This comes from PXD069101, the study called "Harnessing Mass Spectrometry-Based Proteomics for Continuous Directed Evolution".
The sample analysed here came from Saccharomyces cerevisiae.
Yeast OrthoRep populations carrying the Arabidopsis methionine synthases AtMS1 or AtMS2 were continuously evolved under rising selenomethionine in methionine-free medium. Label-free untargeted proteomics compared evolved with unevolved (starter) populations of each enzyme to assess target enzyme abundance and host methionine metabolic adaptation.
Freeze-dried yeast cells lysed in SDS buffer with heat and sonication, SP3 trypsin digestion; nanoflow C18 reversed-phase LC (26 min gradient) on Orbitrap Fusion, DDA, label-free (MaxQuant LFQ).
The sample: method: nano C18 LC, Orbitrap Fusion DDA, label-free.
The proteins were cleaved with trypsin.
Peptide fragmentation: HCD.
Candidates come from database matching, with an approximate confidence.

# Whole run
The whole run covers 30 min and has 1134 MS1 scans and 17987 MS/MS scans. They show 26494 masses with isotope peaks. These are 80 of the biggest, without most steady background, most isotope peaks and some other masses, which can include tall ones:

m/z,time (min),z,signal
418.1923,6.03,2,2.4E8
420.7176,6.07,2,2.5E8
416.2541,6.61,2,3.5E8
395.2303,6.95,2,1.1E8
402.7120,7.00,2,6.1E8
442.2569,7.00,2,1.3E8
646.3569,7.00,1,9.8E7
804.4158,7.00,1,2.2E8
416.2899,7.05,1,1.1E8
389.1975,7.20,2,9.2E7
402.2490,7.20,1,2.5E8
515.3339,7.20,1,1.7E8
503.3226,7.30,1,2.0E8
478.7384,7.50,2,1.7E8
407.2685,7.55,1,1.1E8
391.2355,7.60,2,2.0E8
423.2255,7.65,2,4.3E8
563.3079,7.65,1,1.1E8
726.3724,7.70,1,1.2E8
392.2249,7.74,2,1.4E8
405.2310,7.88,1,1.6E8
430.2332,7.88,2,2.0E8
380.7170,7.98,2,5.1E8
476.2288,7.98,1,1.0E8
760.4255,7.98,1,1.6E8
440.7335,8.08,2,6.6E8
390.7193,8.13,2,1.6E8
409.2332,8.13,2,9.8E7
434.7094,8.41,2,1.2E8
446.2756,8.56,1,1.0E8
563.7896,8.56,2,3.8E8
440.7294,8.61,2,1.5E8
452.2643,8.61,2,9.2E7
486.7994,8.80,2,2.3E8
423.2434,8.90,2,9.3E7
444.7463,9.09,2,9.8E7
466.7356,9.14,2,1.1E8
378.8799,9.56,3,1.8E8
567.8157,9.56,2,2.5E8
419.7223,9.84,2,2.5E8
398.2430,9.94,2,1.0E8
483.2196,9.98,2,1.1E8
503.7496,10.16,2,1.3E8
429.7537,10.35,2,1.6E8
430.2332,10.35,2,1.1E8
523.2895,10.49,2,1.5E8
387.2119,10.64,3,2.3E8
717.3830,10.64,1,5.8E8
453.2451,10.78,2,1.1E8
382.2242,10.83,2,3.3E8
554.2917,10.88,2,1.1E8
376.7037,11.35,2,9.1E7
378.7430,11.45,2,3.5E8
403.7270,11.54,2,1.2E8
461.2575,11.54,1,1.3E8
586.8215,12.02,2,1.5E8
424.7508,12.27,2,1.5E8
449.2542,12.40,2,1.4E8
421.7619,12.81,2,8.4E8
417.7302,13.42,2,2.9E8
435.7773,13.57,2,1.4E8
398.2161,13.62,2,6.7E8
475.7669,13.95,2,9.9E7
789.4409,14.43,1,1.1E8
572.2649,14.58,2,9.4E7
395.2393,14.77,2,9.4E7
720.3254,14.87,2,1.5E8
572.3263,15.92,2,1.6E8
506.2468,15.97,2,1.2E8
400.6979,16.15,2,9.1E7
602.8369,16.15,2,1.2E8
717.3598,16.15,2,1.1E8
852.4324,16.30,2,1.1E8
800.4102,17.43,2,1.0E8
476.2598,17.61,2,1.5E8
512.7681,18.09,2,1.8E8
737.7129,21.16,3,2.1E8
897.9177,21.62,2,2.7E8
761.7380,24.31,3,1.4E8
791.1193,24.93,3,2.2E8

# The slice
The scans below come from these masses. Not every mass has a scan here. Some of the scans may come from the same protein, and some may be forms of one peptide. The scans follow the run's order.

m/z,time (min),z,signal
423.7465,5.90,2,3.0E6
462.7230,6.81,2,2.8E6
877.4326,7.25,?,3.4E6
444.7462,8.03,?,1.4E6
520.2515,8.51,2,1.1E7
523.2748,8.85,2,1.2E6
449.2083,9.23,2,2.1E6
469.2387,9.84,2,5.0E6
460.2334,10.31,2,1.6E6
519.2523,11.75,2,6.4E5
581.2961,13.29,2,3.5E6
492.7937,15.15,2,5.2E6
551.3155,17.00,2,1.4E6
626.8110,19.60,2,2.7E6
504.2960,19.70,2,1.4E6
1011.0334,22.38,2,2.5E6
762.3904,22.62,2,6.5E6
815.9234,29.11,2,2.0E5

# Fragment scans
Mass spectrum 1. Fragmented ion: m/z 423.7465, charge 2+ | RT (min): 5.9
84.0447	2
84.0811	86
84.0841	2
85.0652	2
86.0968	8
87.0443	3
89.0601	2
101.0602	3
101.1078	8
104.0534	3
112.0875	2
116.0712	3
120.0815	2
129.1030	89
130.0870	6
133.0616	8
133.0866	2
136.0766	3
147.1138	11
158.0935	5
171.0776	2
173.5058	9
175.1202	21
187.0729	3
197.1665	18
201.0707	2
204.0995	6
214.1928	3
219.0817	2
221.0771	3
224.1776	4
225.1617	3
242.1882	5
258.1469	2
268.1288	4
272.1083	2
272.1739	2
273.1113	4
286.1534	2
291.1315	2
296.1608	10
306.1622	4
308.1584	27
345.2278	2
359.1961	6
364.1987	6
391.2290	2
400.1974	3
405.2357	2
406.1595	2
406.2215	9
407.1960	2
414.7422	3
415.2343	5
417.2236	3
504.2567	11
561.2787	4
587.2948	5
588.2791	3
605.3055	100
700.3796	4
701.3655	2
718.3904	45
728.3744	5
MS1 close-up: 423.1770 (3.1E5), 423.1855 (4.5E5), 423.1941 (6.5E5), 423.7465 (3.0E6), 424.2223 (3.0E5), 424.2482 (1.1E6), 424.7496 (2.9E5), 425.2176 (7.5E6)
Proposed peptide: KITSNQR
Conf.: 0.99
Competing matches: none
Annotated peaks: 175.1202 -> y1 +R, 417.2236 -> y3 +NQ, 504.2567 -> y4 +S, 605.3055 -> y5 +T, 718.3904 -> y6 +I, 242.1882 -> b2 +KI, 158.0935 -> y1-NH3, 286.1534 -> y2-NH3, 400.1974 -> y3-NH3, 587.2948 -> y5-H2O, 588.2791 -> y5-NH3, 700.3796 -> y6-H2O, 701.3655 -> y6-NH3, 224.1776 -> b2-H2O, 225.1617 -> b2-NH3, 101.1078 -> a1, 214.1928 -> a2, 414.7422 -> precursor-H2O(2+), 415.2343 -> precursor-NH3(2+), 84.0447 -> imm Q-NH3, 84.0811 -> imm K-NH3, 86.0968 -> imm L/I, 112.0875 -> imm R-NH3

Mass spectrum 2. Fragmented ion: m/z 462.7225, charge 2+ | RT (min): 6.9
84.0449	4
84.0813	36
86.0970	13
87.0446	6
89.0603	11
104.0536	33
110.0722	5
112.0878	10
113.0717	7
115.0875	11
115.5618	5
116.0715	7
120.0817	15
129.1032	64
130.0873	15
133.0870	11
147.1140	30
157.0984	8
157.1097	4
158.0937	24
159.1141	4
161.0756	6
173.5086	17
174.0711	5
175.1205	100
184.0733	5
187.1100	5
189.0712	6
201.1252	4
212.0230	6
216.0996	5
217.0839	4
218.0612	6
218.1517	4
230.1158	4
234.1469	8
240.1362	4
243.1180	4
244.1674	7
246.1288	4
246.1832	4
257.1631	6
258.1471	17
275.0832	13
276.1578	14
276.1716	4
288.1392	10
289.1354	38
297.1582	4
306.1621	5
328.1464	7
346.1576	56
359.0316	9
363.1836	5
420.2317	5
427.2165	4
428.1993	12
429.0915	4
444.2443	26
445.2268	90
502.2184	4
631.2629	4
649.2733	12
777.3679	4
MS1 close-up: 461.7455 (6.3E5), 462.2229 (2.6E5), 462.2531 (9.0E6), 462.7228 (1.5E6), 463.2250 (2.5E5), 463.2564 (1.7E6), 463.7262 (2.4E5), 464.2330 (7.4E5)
Proposed peptide: FKEEDEK
Conf.: 0.90
Competing matches: none
Annotated peaks: 147.1140 -> y1 +K, 276.1578 -> y2 +E, 649.2733 -> y5 +EED, 777.3679 -> y6 +K, 276.1716 -> b2 +FK, 129.1032 -> y1-H2O, 130.0873 -> y1-NH3, 258.1471 -> y2-H2O, 502.2184 -> y4-H2O, 631.2629 -> y5-H2O, 84.0449 -> imm E-H2O, 84.0813 -> imm K-NH3, 120.0817 -> imm F

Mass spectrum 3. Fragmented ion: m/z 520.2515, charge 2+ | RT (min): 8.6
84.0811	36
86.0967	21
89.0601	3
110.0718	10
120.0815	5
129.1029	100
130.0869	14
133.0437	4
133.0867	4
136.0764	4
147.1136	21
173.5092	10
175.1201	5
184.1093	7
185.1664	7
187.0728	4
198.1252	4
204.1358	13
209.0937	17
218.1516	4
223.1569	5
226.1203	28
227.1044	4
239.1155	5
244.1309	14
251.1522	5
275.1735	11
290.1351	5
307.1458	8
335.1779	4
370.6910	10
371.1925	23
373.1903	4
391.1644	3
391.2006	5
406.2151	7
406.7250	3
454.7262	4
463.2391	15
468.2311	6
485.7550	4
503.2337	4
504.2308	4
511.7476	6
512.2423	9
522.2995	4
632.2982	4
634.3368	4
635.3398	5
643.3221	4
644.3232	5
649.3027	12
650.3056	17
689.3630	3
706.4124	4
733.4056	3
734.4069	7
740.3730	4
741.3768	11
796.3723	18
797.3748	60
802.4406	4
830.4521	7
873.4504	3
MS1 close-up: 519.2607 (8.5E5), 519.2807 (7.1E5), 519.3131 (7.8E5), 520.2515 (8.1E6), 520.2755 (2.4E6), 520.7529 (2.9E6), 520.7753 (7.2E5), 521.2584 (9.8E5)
Proposed peptide: DKFENMGAK
Conf.: 0.99
Competing matches: none
Annotated peaks: 147.1136 -> y1 +K, 218.1516 -> y2 +A, 275.1735 -> y3 +G, 406.2151 -> y4 +M, 649.3027 -> y6 +EN, 796.3723 -> y7 +F, 244.1309 -> b2 +DK, 391.2006 -> b3 +F, 129.1029 -> y1-H2O, 130.0869 -> y1-NH3, 503.2337 -> y5-NH3, 226.1203 -> b2-H2O, 227.1044 -> b2-NH3, 373.1903 -> b3-H2O, 391.1644 -> FEN internal, 84.0811 -> imm K-NH3, 120.0815 -> imm F

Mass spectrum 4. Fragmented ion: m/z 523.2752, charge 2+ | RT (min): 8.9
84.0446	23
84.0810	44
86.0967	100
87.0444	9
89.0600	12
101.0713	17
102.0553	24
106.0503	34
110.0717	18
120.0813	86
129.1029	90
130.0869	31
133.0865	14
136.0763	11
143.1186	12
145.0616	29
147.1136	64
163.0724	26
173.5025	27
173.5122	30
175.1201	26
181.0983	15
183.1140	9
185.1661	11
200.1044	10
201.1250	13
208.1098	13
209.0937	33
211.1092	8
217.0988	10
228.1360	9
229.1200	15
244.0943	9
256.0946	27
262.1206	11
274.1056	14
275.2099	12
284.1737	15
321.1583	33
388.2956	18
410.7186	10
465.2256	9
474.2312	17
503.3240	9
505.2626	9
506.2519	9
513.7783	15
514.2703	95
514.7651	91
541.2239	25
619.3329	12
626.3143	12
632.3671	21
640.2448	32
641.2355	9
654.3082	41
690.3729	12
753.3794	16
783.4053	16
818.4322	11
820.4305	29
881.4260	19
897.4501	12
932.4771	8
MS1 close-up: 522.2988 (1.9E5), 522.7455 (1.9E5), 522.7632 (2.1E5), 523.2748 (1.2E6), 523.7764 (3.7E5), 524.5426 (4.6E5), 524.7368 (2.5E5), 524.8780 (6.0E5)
Proposed peptide: QPGMEDLKK
Conf.: 0.99
Competing matches: none
Annotated peaks: 147.1136 -> y1 +K, 275.2099 -> y2 +K, 388.2956 -> y3 +L, 503.3240 -> y4 +D, 632.3671 -> y5 +E, 820.4305 -> y7 +GM, 410.7186 -> y7(2+), 129.1029 -> y1-H2O, 130.0869 -> y1-NH3, 208.1098 -> b2-H2O, 209.0937 -> b2-NH3, 640.2448 -> b6-H2O, 641.2355 -> b6-NH3, 881.4260 -> b8-H2O, 101.0713 -> a1, 514.2703 -> precursor-H2O(2+), 514.7651 -> precursor-NH3(2+), 84.0446 -> imm E-H2O, 84.0810 -> imm K-NH3, 86.0967 -> imm L/I, 102.0553 -> imm E

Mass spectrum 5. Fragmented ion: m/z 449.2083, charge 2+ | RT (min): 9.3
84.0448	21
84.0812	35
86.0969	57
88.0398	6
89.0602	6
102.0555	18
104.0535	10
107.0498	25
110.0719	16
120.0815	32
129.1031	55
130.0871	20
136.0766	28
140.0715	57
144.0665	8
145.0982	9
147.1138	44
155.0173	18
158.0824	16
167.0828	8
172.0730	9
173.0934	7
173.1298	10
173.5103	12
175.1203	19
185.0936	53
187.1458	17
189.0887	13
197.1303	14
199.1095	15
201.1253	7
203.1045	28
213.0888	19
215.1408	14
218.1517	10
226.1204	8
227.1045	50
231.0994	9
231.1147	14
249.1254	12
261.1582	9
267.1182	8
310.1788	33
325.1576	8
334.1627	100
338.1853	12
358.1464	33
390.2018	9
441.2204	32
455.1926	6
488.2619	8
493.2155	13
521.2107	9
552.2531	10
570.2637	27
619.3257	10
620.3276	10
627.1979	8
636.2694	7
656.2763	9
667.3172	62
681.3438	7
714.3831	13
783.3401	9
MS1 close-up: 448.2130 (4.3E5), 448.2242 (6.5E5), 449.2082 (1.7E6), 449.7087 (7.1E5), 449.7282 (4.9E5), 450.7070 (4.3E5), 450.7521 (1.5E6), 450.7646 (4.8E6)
Proposed peptide: ETPEMYK
Conf.: 0.99
Competing matches: none
Annotated peaks: 147.1138 -> y1 +K, 310.1788 -> y2 +Y, 441.2204 -> y3 +M, 570.2637 -> y4 +E, 667.3172 -> y5 +P, 334.1627 -> y5(2+), 231.0994 -> b2 +ET, 129.1031 -> y1-H2O, 130.0871 -> y1-NH3, 552.2531 -> y4-H2O, 325.1576 -> y5-H2O(2+), 213.0888 -> b2-H2O, 102.0555 -> a1, 203.1045 -> a2, 358.1464 -> PEM internal, 521.2107 -> PEMY internal, 84.0448 -> imm E-H2O, 84.0812 -> imm K-NH3, 104.0535 -> imm M, 136.0766 -> imm Y

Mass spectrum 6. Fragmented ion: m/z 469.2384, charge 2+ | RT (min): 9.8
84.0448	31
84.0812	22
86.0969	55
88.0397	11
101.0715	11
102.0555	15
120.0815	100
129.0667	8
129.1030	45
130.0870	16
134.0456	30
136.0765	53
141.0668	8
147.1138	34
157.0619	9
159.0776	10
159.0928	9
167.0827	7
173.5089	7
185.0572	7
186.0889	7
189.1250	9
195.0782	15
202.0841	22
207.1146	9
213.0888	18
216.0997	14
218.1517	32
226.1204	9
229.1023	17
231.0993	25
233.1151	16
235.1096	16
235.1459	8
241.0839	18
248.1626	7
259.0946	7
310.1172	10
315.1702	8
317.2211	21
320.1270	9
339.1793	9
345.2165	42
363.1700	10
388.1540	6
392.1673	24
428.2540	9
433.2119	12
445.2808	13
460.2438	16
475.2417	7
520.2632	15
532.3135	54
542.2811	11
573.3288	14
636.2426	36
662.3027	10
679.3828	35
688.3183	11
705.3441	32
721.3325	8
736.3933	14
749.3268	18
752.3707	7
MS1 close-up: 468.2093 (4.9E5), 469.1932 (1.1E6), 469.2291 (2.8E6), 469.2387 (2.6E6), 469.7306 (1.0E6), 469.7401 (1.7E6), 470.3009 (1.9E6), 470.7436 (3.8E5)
Proposed peptide: SNYIDPTK
Conf.: 0.98
Competing matches: none
Annotated peaks: 147.1138 -> y1 +K, 248.1626 -> y2 +T, 345.2165 -> y3 +P, 460.2438 -> y4 +D, 573.3288 -> y5 +I, 736.3933 -> y6 +Y, 202.0841 -> b2 +SN, 129.1030 -> y1-H2O, 130.0870 -> y1-NH3, 185.0572 -> b2-NH3, 84.0812 -> imm K-NH3, 86.0969 -> imm L/I, 88.0397 -> imm D, 136.0765 -> imm Y
Further peaks fit a co-eluting peptide: EEFSQVAK/2 at m/z 469.23, with 218.1517 -> y2, 259.0946 -> b2, 317.2211 -> y3, 445.2808 -> y4, 532.3135 -> y5, 679.3828 -> y6

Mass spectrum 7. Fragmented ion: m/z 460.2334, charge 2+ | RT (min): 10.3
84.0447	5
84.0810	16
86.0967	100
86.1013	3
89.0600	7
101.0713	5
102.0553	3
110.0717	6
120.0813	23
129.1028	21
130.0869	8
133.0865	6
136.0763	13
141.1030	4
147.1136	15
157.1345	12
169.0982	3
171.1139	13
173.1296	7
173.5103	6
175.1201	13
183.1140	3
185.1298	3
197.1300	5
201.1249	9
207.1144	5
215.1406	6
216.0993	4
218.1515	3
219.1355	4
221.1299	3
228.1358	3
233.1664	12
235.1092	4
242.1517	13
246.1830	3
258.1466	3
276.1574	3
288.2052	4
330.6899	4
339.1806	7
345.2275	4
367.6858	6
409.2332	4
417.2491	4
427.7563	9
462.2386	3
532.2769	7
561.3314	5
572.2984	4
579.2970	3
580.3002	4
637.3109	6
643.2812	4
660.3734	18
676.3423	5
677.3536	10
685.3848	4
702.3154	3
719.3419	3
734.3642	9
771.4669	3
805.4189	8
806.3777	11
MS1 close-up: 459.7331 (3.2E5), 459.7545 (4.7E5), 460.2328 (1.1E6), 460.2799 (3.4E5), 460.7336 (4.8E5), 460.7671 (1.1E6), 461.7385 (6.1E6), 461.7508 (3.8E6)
Proposed peptide: LSQEWEK
Conf.: 0.99
Competing matches: none
Annotated peaks: 147.1136 -> y1 +K, 276.1574 -> y2 +E, 462.2386 -> y3 +W, 719.3419 -> y5 +QE, 806.3777 -> y6 +S, 201.1249 -> b2 +LS, 129.1028 -> y1-H2O, 130.0869 -> y1-NH3, 258.1466 -> y2-H2O, 702.3154 -> y5-NH3, 183.1140 -> b2-H2O, 173.1296 -> a2, 84.0447 -> imm E-H2O, 84.0810 -> imm K-NH3, 86.0967 -> imm L/I, 101.0713 -> imm Q, 102.0553 -> imm E

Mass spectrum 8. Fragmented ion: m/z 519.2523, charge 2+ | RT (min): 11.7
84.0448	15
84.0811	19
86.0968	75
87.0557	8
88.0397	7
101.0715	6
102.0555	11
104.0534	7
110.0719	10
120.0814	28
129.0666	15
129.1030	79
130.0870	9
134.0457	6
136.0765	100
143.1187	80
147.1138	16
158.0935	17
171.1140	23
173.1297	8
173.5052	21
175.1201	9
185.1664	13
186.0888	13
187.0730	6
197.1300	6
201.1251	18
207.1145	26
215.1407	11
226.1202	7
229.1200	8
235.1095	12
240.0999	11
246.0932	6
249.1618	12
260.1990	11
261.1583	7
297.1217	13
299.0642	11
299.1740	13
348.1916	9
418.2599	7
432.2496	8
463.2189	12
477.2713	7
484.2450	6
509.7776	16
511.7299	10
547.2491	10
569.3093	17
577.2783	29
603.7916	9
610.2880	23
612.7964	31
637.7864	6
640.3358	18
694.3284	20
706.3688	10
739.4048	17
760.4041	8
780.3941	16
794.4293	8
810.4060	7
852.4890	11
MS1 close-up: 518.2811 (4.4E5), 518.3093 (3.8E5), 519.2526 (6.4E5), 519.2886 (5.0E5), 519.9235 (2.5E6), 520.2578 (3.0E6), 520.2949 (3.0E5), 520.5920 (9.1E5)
Proposed peptide: EQGLFDSNK
Conf.: 0.99
Competing matches: none
Annotated peaks: 147.1138 -> y1 +K, 261.1583 -> y2 +N, 348.1916 -> y3 +S, 463.2189 -> y4 +D, 610.2880 -> y5 +F, 780.3941 -> y7 +GL, 129.1030 -> y1-H2O, 130.0870 -> y1-NH3, 240.0999 -> b2-H2O, 297.1217 -> b3-H2O, 102.0555 -> a1, 299.1740 -> QGL internal, 84.0448 -> imm E-H2O, 84.0811 -> imm K-NH3, 86.0968 -> imm L/I, 87.0557 -> imm N, 88.0397 -> imm D, 101.0715 -> imm Q, 120.0814 -> imm F

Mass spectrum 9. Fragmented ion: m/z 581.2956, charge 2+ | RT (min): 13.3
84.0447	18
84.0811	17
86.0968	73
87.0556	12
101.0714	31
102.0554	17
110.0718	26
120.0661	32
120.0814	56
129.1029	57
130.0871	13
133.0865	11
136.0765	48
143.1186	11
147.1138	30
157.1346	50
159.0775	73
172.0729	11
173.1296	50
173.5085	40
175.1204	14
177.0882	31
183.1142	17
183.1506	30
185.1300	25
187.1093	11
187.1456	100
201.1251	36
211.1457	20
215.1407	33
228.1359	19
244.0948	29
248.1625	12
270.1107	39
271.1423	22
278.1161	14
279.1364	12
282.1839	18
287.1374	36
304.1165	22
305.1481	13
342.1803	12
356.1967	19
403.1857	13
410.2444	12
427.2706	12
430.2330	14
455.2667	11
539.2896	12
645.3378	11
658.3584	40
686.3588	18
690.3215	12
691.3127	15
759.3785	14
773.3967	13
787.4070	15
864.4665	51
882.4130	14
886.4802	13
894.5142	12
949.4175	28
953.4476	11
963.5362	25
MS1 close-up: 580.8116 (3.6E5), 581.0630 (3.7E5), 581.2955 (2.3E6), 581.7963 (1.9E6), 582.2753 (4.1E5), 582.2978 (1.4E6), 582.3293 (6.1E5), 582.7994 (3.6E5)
Proposed peptide: ALNGVSTDVQGT
Conf.: 0.99
Competing matches: none
Annotated peaks: 120.0661 -> y1 +T, 177.0882 -> y2 +G, 305.1481 -> y3 +Q, 185.1300 -> b2 +AL, 356.1967 -> b4 +NG, 455.2667 -> b5 +V, 102.0554 -> y1-H2O, 159.0775 -> y2-H2O, 287.1374 -> y3-H2O, 157.1346 -> a2, 427.2706 -> a5, 271.1423 -> NGV internal, 304.1165 -> STD internal, 403.1857 -> VSTD internal, 84.0447 -> imm Q-NH3, 86.0968 -> imm L/I, 87.0556 -> imm N, 101.0714 -> imm Q

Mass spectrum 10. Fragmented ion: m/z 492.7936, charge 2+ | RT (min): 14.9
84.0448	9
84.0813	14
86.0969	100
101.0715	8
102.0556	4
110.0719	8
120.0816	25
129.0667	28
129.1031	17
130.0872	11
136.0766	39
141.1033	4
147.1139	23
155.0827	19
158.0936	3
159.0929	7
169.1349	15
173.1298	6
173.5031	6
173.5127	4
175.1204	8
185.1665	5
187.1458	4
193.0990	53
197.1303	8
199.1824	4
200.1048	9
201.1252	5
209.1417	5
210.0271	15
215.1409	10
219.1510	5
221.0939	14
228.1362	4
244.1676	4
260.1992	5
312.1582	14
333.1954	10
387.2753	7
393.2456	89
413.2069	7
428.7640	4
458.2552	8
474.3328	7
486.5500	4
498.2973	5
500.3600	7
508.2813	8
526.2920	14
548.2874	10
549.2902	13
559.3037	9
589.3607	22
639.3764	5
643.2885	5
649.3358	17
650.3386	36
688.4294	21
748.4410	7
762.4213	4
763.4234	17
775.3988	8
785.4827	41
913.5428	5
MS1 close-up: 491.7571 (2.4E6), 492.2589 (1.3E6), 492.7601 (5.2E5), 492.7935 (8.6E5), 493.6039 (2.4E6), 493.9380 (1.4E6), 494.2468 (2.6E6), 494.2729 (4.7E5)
Proposed peptide: AGAPVDTLIK
Conf.: 0.99
Competing matches: none
Annotated peaks: 147.1139 -> y1 +K, 260.1992 -> y2 +I, 474.3328 -> y4 +TL, 589.3607 -> y5 +D, 688.4294 -> y6 +V, 785.4827 -> y7 +P, 393.2456 -> y7(2+), 428.7640 -> y8(2+) +A, 913.5428 -> y9 +G, 129.0667 -> b2 +AG, 200.1048 -> b3 +A, 129.1031 -> y1-H2O, 130.0872 -> y1-NH3, 101.0715 -> a2, 169.1349 -> PV-CO internal, 187.1458 -> TL-CO internal, 197.1303 -> PV internal, 215.1409 -> TL internal, 312.1582 -> PVD internal, 413.2069 -> PVDT internal, 526.2920 -> PVDTL internal, 639.3764 -> PVDTLI internal, 84.0813 -> imm K-NH3, 86.0969 -> imm L/I

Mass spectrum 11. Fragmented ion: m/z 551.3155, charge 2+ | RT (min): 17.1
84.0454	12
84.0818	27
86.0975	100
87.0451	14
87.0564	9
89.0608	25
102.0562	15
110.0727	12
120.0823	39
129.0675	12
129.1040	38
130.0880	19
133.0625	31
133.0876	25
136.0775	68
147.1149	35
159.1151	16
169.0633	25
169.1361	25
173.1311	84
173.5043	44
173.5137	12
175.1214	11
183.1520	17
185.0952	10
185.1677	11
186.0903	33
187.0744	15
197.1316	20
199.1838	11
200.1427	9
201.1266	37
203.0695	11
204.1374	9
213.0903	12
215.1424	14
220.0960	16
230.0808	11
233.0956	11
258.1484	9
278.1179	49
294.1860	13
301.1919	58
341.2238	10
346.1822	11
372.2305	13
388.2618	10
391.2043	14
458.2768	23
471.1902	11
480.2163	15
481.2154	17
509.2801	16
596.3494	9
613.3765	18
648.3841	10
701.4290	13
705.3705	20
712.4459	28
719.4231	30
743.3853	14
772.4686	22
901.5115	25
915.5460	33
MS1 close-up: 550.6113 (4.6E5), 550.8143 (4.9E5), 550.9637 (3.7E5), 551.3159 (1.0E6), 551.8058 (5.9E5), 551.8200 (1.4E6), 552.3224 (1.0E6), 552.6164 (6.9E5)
Proposed peptide: SLEAAEILQK
Conf.: 0.85
Competing matches: none of these [0.15]
Annotated peaks: 147.1149 -> y1 +K, 388.2618 -> y3 +LQ, 701.4290 -> y6 +AEI, 772.4686 -> y7 +A, 901.5115 -> y8 +E, 201.1266 -> b2 +SL, 129.1040 -> y1-H2O, 130.0880 -> y1-NH3, 258.1484 -> y2-NH3, 173.1311 -> a2, 84.0454 -> imm E-H2O, 84.0818 -> imm K-NH3, 86.0975 -> imm L/I, 102.0562 -> imm E

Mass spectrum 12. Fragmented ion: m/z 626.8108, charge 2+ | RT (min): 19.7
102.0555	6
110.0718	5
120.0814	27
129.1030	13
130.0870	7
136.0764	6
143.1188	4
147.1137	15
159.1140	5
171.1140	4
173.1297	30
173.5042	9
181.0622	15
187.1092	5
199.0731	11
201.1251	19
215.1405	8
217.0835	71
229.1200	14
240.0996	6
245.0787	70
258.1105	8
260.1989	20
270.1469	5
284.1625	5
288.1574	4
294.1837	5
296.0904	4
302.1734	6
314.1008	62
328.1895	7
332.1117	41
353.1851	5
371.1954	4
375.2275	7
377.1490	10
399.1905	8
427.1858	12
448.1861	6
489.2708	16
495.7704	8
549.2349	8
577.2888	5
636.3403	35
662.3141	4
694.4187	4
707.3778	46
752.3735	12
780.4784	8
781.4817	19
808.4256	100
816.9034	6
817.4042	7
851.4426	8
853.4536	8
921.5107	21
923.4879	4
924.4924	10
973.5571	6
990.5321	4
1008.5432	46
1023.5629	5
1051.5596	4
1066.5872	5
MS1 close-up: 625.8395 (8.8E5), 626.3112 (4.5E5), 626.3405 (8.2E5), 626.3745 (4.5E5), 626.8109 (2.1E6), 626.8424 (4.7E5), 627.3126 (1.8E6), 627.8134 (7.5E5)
Proposed peptide: DESLTAFNDLK
Conf.: 0.99
Competing matches: none
Annotated peaks: 147.1137 -> y1 +K, 260.1989 -> y2 +L, 375.2275 -> y3 +D, 489.2708 -> y4 +N, 636.3403 -> y5 +F, 707.3778 -> y6 +A, 808.4256 -> y7 +T, 921.5107 -> y8 +L, 1008.5432 -> y9 +S, 245.0787 -> b2 +DE, 332.1117 -> b3 +S, 129.1030 -> y1-H2O, 130.0870 -> y1-NH3, 990.5321 -> y9-H2O, 495.7704 -> y9-H2O(2+), 314.1008 -> b3-H2O, 427.1858 -> b4-H2O, 217.0835 -> a2, 173.1297 -> SL-CO internal, 201.1251 -> SL internal, 215.1405 -> LT internal, 229.1200 -> DL internal, 284.1625 -> SLT-H2O internal, 302.1734 -> SLT internal, 377.1490 -> FND internal, 448.1861 -> AFND internal, 102.0555 -> imm E, 120.0814 -> imm F

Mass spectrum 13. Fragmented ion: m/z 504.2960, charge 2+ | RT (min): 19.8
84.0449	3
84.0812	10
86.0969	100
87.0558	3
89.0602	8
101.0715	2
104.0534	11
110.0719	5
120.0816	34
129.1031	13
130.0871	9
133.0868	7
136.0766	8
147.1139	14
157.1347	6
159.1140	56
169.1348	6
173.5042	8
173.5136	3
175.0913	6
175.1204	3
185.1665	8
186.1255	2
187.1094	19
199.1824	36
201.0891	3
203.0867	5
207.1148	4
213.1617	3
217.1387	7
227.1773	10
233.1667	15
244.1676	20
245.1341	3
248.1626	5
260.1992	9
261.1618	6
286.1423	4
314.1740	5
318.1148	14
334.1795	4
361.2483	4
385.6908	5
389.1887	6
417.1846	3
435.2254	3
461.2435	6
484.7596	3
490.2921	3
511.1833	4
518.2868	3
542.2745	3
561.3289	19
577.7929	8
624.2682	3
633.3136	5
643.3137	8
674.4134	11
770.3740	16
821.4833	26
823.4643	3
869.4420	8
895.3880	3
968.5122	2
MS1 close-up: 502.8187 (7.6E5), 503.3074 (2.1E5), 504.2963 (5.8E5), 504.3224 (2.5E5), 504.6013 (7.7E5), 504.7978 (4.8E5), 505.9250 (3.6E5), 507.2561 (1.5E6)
Proposed peptide: SVFLAEITK
Conf.: 0.99
Competing matches: none
Annotated peaks: 147.1139 -> y1 +K, 248.1626 -> y2 +T, 361.2483 -> y3 +I, 490.2921 -> y4 +E, 561.3289 -> y5 +A, 674.4134 -> y6 +L, 821.4833 -> y7 +F, 187.1094 -> b2 +SV, 334.1795 -> b3 +F, 129.1031 -> y1-H2O, 130.0871 -> y1-NH3, 159.1140 -> a2, 201.0891 -> AE internal, 233.1667 -> FL-CO internal, 261.1618 -> FL internal, 314.1740 -> LAE internal, 461.2435 -> FLAE internal, 84.0449 -> imm E-H2O, 84.0812 -> imm K-NH3, 86.0969 -> imm L/I, 120.0816 -> imm F
Further peaks fit a co-eluting peptide: LLMADVVHDEELK/3 at m/z 504.60, with 227.1773 -> b2, 260.1992 -> y2, 518.2868 -> y4, 633.3136 -> y5, 770.3740 -> y6, 869.4420 -> y7, 968.5122 -> y8

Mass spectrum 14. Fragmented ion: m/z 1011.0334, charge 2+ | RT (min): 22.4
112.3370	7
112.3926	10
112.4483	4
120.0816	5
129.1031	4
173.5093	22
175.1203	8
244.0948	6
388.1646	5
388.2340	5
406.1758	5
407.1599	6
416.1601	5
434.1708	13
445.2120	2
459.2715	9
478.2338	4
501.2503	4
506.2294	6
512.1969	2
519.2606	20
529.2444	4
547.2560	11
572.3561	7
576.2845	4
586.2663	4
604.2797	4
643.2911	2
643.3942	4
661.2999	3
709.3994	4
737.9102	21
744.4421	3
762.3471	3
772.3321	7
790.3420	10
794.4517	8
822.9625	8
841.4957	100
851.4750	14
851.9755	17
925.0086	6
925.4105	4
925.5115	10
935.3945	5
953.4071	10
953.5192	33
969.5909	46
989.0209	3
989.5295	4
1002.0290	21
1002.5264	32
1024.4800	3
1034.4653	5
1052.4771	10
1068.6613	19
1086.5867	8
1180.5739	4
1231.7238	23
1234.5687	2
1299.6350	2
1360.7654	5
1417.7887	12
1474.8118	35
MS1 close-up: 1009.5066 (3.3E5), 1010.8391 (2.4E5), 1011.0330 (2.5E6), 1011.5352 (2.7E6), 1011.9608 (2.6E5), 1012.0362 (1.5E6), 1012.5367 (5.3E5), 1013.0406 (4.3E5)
Proposed peptide: unknown

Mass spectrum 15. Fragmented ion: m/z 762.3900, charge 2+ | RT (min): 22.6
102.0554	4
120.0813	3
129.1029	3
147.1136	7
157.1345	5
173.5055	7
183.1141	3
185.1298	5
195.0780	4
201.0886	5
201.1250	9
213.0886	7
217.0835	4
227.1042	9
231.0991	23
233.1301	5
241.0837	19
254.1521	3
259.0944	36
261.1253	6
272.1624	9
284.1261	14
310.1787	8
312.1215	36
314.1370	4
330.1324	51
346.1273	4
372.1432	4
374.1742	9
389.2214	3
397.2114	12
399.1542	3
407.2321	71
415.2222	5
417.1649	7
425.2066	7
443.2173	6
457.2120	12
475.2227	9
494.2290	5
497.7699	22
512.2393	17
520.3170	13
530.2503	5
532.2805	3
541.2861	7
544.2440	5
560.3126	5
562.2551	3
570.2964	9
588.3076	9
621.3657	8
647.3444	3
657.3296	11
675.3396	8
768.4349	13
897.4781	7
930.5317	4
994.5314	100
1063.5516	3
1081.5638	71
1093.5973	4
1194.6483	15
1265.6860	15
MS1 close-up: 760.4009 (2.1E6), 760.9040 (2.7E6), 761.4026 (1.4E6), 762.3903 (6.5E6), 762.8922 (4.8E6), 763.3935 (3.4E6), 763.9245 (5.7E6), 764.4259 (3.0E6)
Proposed peptide: EEALSPEFTLPYK
Conf.: 0.99
Competing matches: none
Annotated peaks: 147.1136 -> y1 +K, 310.1787 -> y2 +Y, 407.2321 -> y3 +P, 520.3170 -> y4 +L, 621.3657 -> y5 +T, 768.4349 -> y6 +F, 897.4781 -> y7 +E, 994.5314 -> y8 +P, 497.7699 -> y8(2+), 1081.5638 -> y9 +S, 541.2861 -> y9(2+), 1194.6483 -> y10 +L, 1265.6860 -> y11 +A, 259.0944 -> b2 +EE, 330.1324 -> b3 +A, 443.2173 -> b4 +L, 530.2503 -> b5 +S, 129.1029 -> y1-H2O, 389.2214 -> y3-H2O, 1063.5516 -> y9-H2O, 532.2805 -> y9-H2O(2+), 241.0837 -> b2-H2O, 312.1215 -> b3-H2O, 425.2066 -> b4-H2O, 512.2393 -> b5-H2O, 102.0554 -> a1, 231.0991 -> a2, 415.2222 -> a4, 157.1345 -> AL-CO internal, 183.1141 -> LS-H2O internal, 185.1298 -> AL internal, 201.0886 -> EA internal, 201.1250 -> LS internal, 227.1042 -> PE internal, 233.1301 -> PY-CO internal, 254.1521 -> ALS-H2O internal, 261.1253 -> PY internal, 272.1624 -> ALS internal, 314.1370 -> SPE internal, 374.1742 -> PEF internal, 475.2227 -> PEFT internal, 588.3076 -> PEFTL internal, 120.0813 -> imm F

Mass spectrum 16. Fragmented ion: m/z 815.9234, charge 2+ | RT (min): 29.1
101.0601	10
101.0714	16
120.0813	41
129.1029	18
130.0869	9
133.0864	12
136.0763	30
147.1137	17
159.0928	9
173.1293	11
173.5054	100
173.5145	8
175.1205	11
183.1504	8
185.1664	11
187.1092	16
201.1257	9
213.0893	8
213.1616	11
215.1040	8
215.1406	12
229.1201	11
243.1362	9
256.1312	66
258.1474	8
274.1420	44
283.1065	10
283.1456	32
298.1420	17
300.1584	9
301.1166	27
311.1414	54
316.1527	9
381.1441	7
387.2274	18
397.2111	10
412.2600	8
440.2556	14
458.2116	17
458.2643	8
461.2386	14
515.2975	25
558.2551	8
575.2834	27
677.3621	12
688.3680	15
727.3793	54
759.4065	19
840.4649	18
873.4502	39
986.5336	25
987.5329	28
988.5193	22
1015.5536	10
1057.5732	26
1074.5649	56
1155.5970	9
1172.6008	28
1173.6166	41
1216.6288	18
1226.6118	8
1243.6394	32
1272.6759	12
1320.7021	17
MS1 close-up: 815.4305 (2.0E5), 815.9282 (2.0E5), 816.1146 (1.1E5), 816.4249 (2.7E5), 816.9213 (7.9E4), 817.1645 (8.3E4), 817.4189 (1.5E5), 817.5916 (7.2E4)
Proposed peptide: YFFVSFIPDGSPVR
Conf.: 0.99
Competing matches: none
Annotated peaks: 175.1205 -> y1 +R, 515.2975 -> y5, 727.3793 -> y7 +PD, 840.4649 -> y8 +I, 987.5329 -> y9 +F, 1074.5649 -> y10 +S, 1320.7021 -> y12 +FV, 311.1414 -> b2 +YF, 458.2116 -> b3 +F, 283.1456 -> a2, 120.0813 -> imm F, 136.0763 -> imm Y

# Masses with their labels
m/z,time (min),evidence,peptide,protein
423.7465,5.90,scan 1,KITSNQR,PGK1
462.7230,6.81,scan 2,FKEEDEK,SSA2 (or a close relative)
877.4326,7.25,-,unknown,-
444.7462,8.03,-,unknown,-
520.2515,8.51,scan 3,DKFENMGAK,HSP60
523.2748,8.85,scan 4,QPGMEDLKK,FMP16
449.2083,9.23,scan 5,ETPEMYK,DCS1
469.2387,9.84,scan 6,SNYIDPTK,PET10
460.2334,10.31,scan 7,LSQEWEK,YMR027W
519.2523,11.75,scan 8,EQGLFDSNK,FMP16
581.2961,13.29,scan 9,ALNGVSTDVQGT,COF1
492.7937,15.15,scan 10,AGAPVDTLIK,GND2
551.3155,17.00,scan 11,SLEAAEILQK,PDB1
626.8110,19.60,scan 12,DESLTAFNDLK,COF1
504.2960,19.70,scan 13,SVFLAEITK,GND2
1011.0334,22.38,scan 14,unknown,-
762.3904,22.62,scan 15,EEALSPEFTLPYK,PDB1
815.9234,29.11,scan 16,YFFVSFIPDGSPVR,TWF1

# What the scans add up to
- Scans 4 and 8: 2 peptides of Protein FMP16, mitochondrial (FMP16, Q12497). These scans cover residues 44-52 and 68-76 of its 93 residues.
- Scans 9 and 12: 2 peptides of Cofilin (COF1, Q03048). These scans cover residues 10-20 and 111-122 of its 143 residues.
- Scans 10 and 13: 2 peptides of 6-phosphogluconate dehydrogenase, decarboxylating 2 (GND2, P53319). These scans cover residues 79-88 and 372-380 of its 492 residues.
- Scans 11 and 15: 2 peptides of Pyruvate dehydrogenase E1 component subunit beta, mitochondrial (PDB1, P32473). These scans cover residues 220-232 and 254-263 of its 366 residues.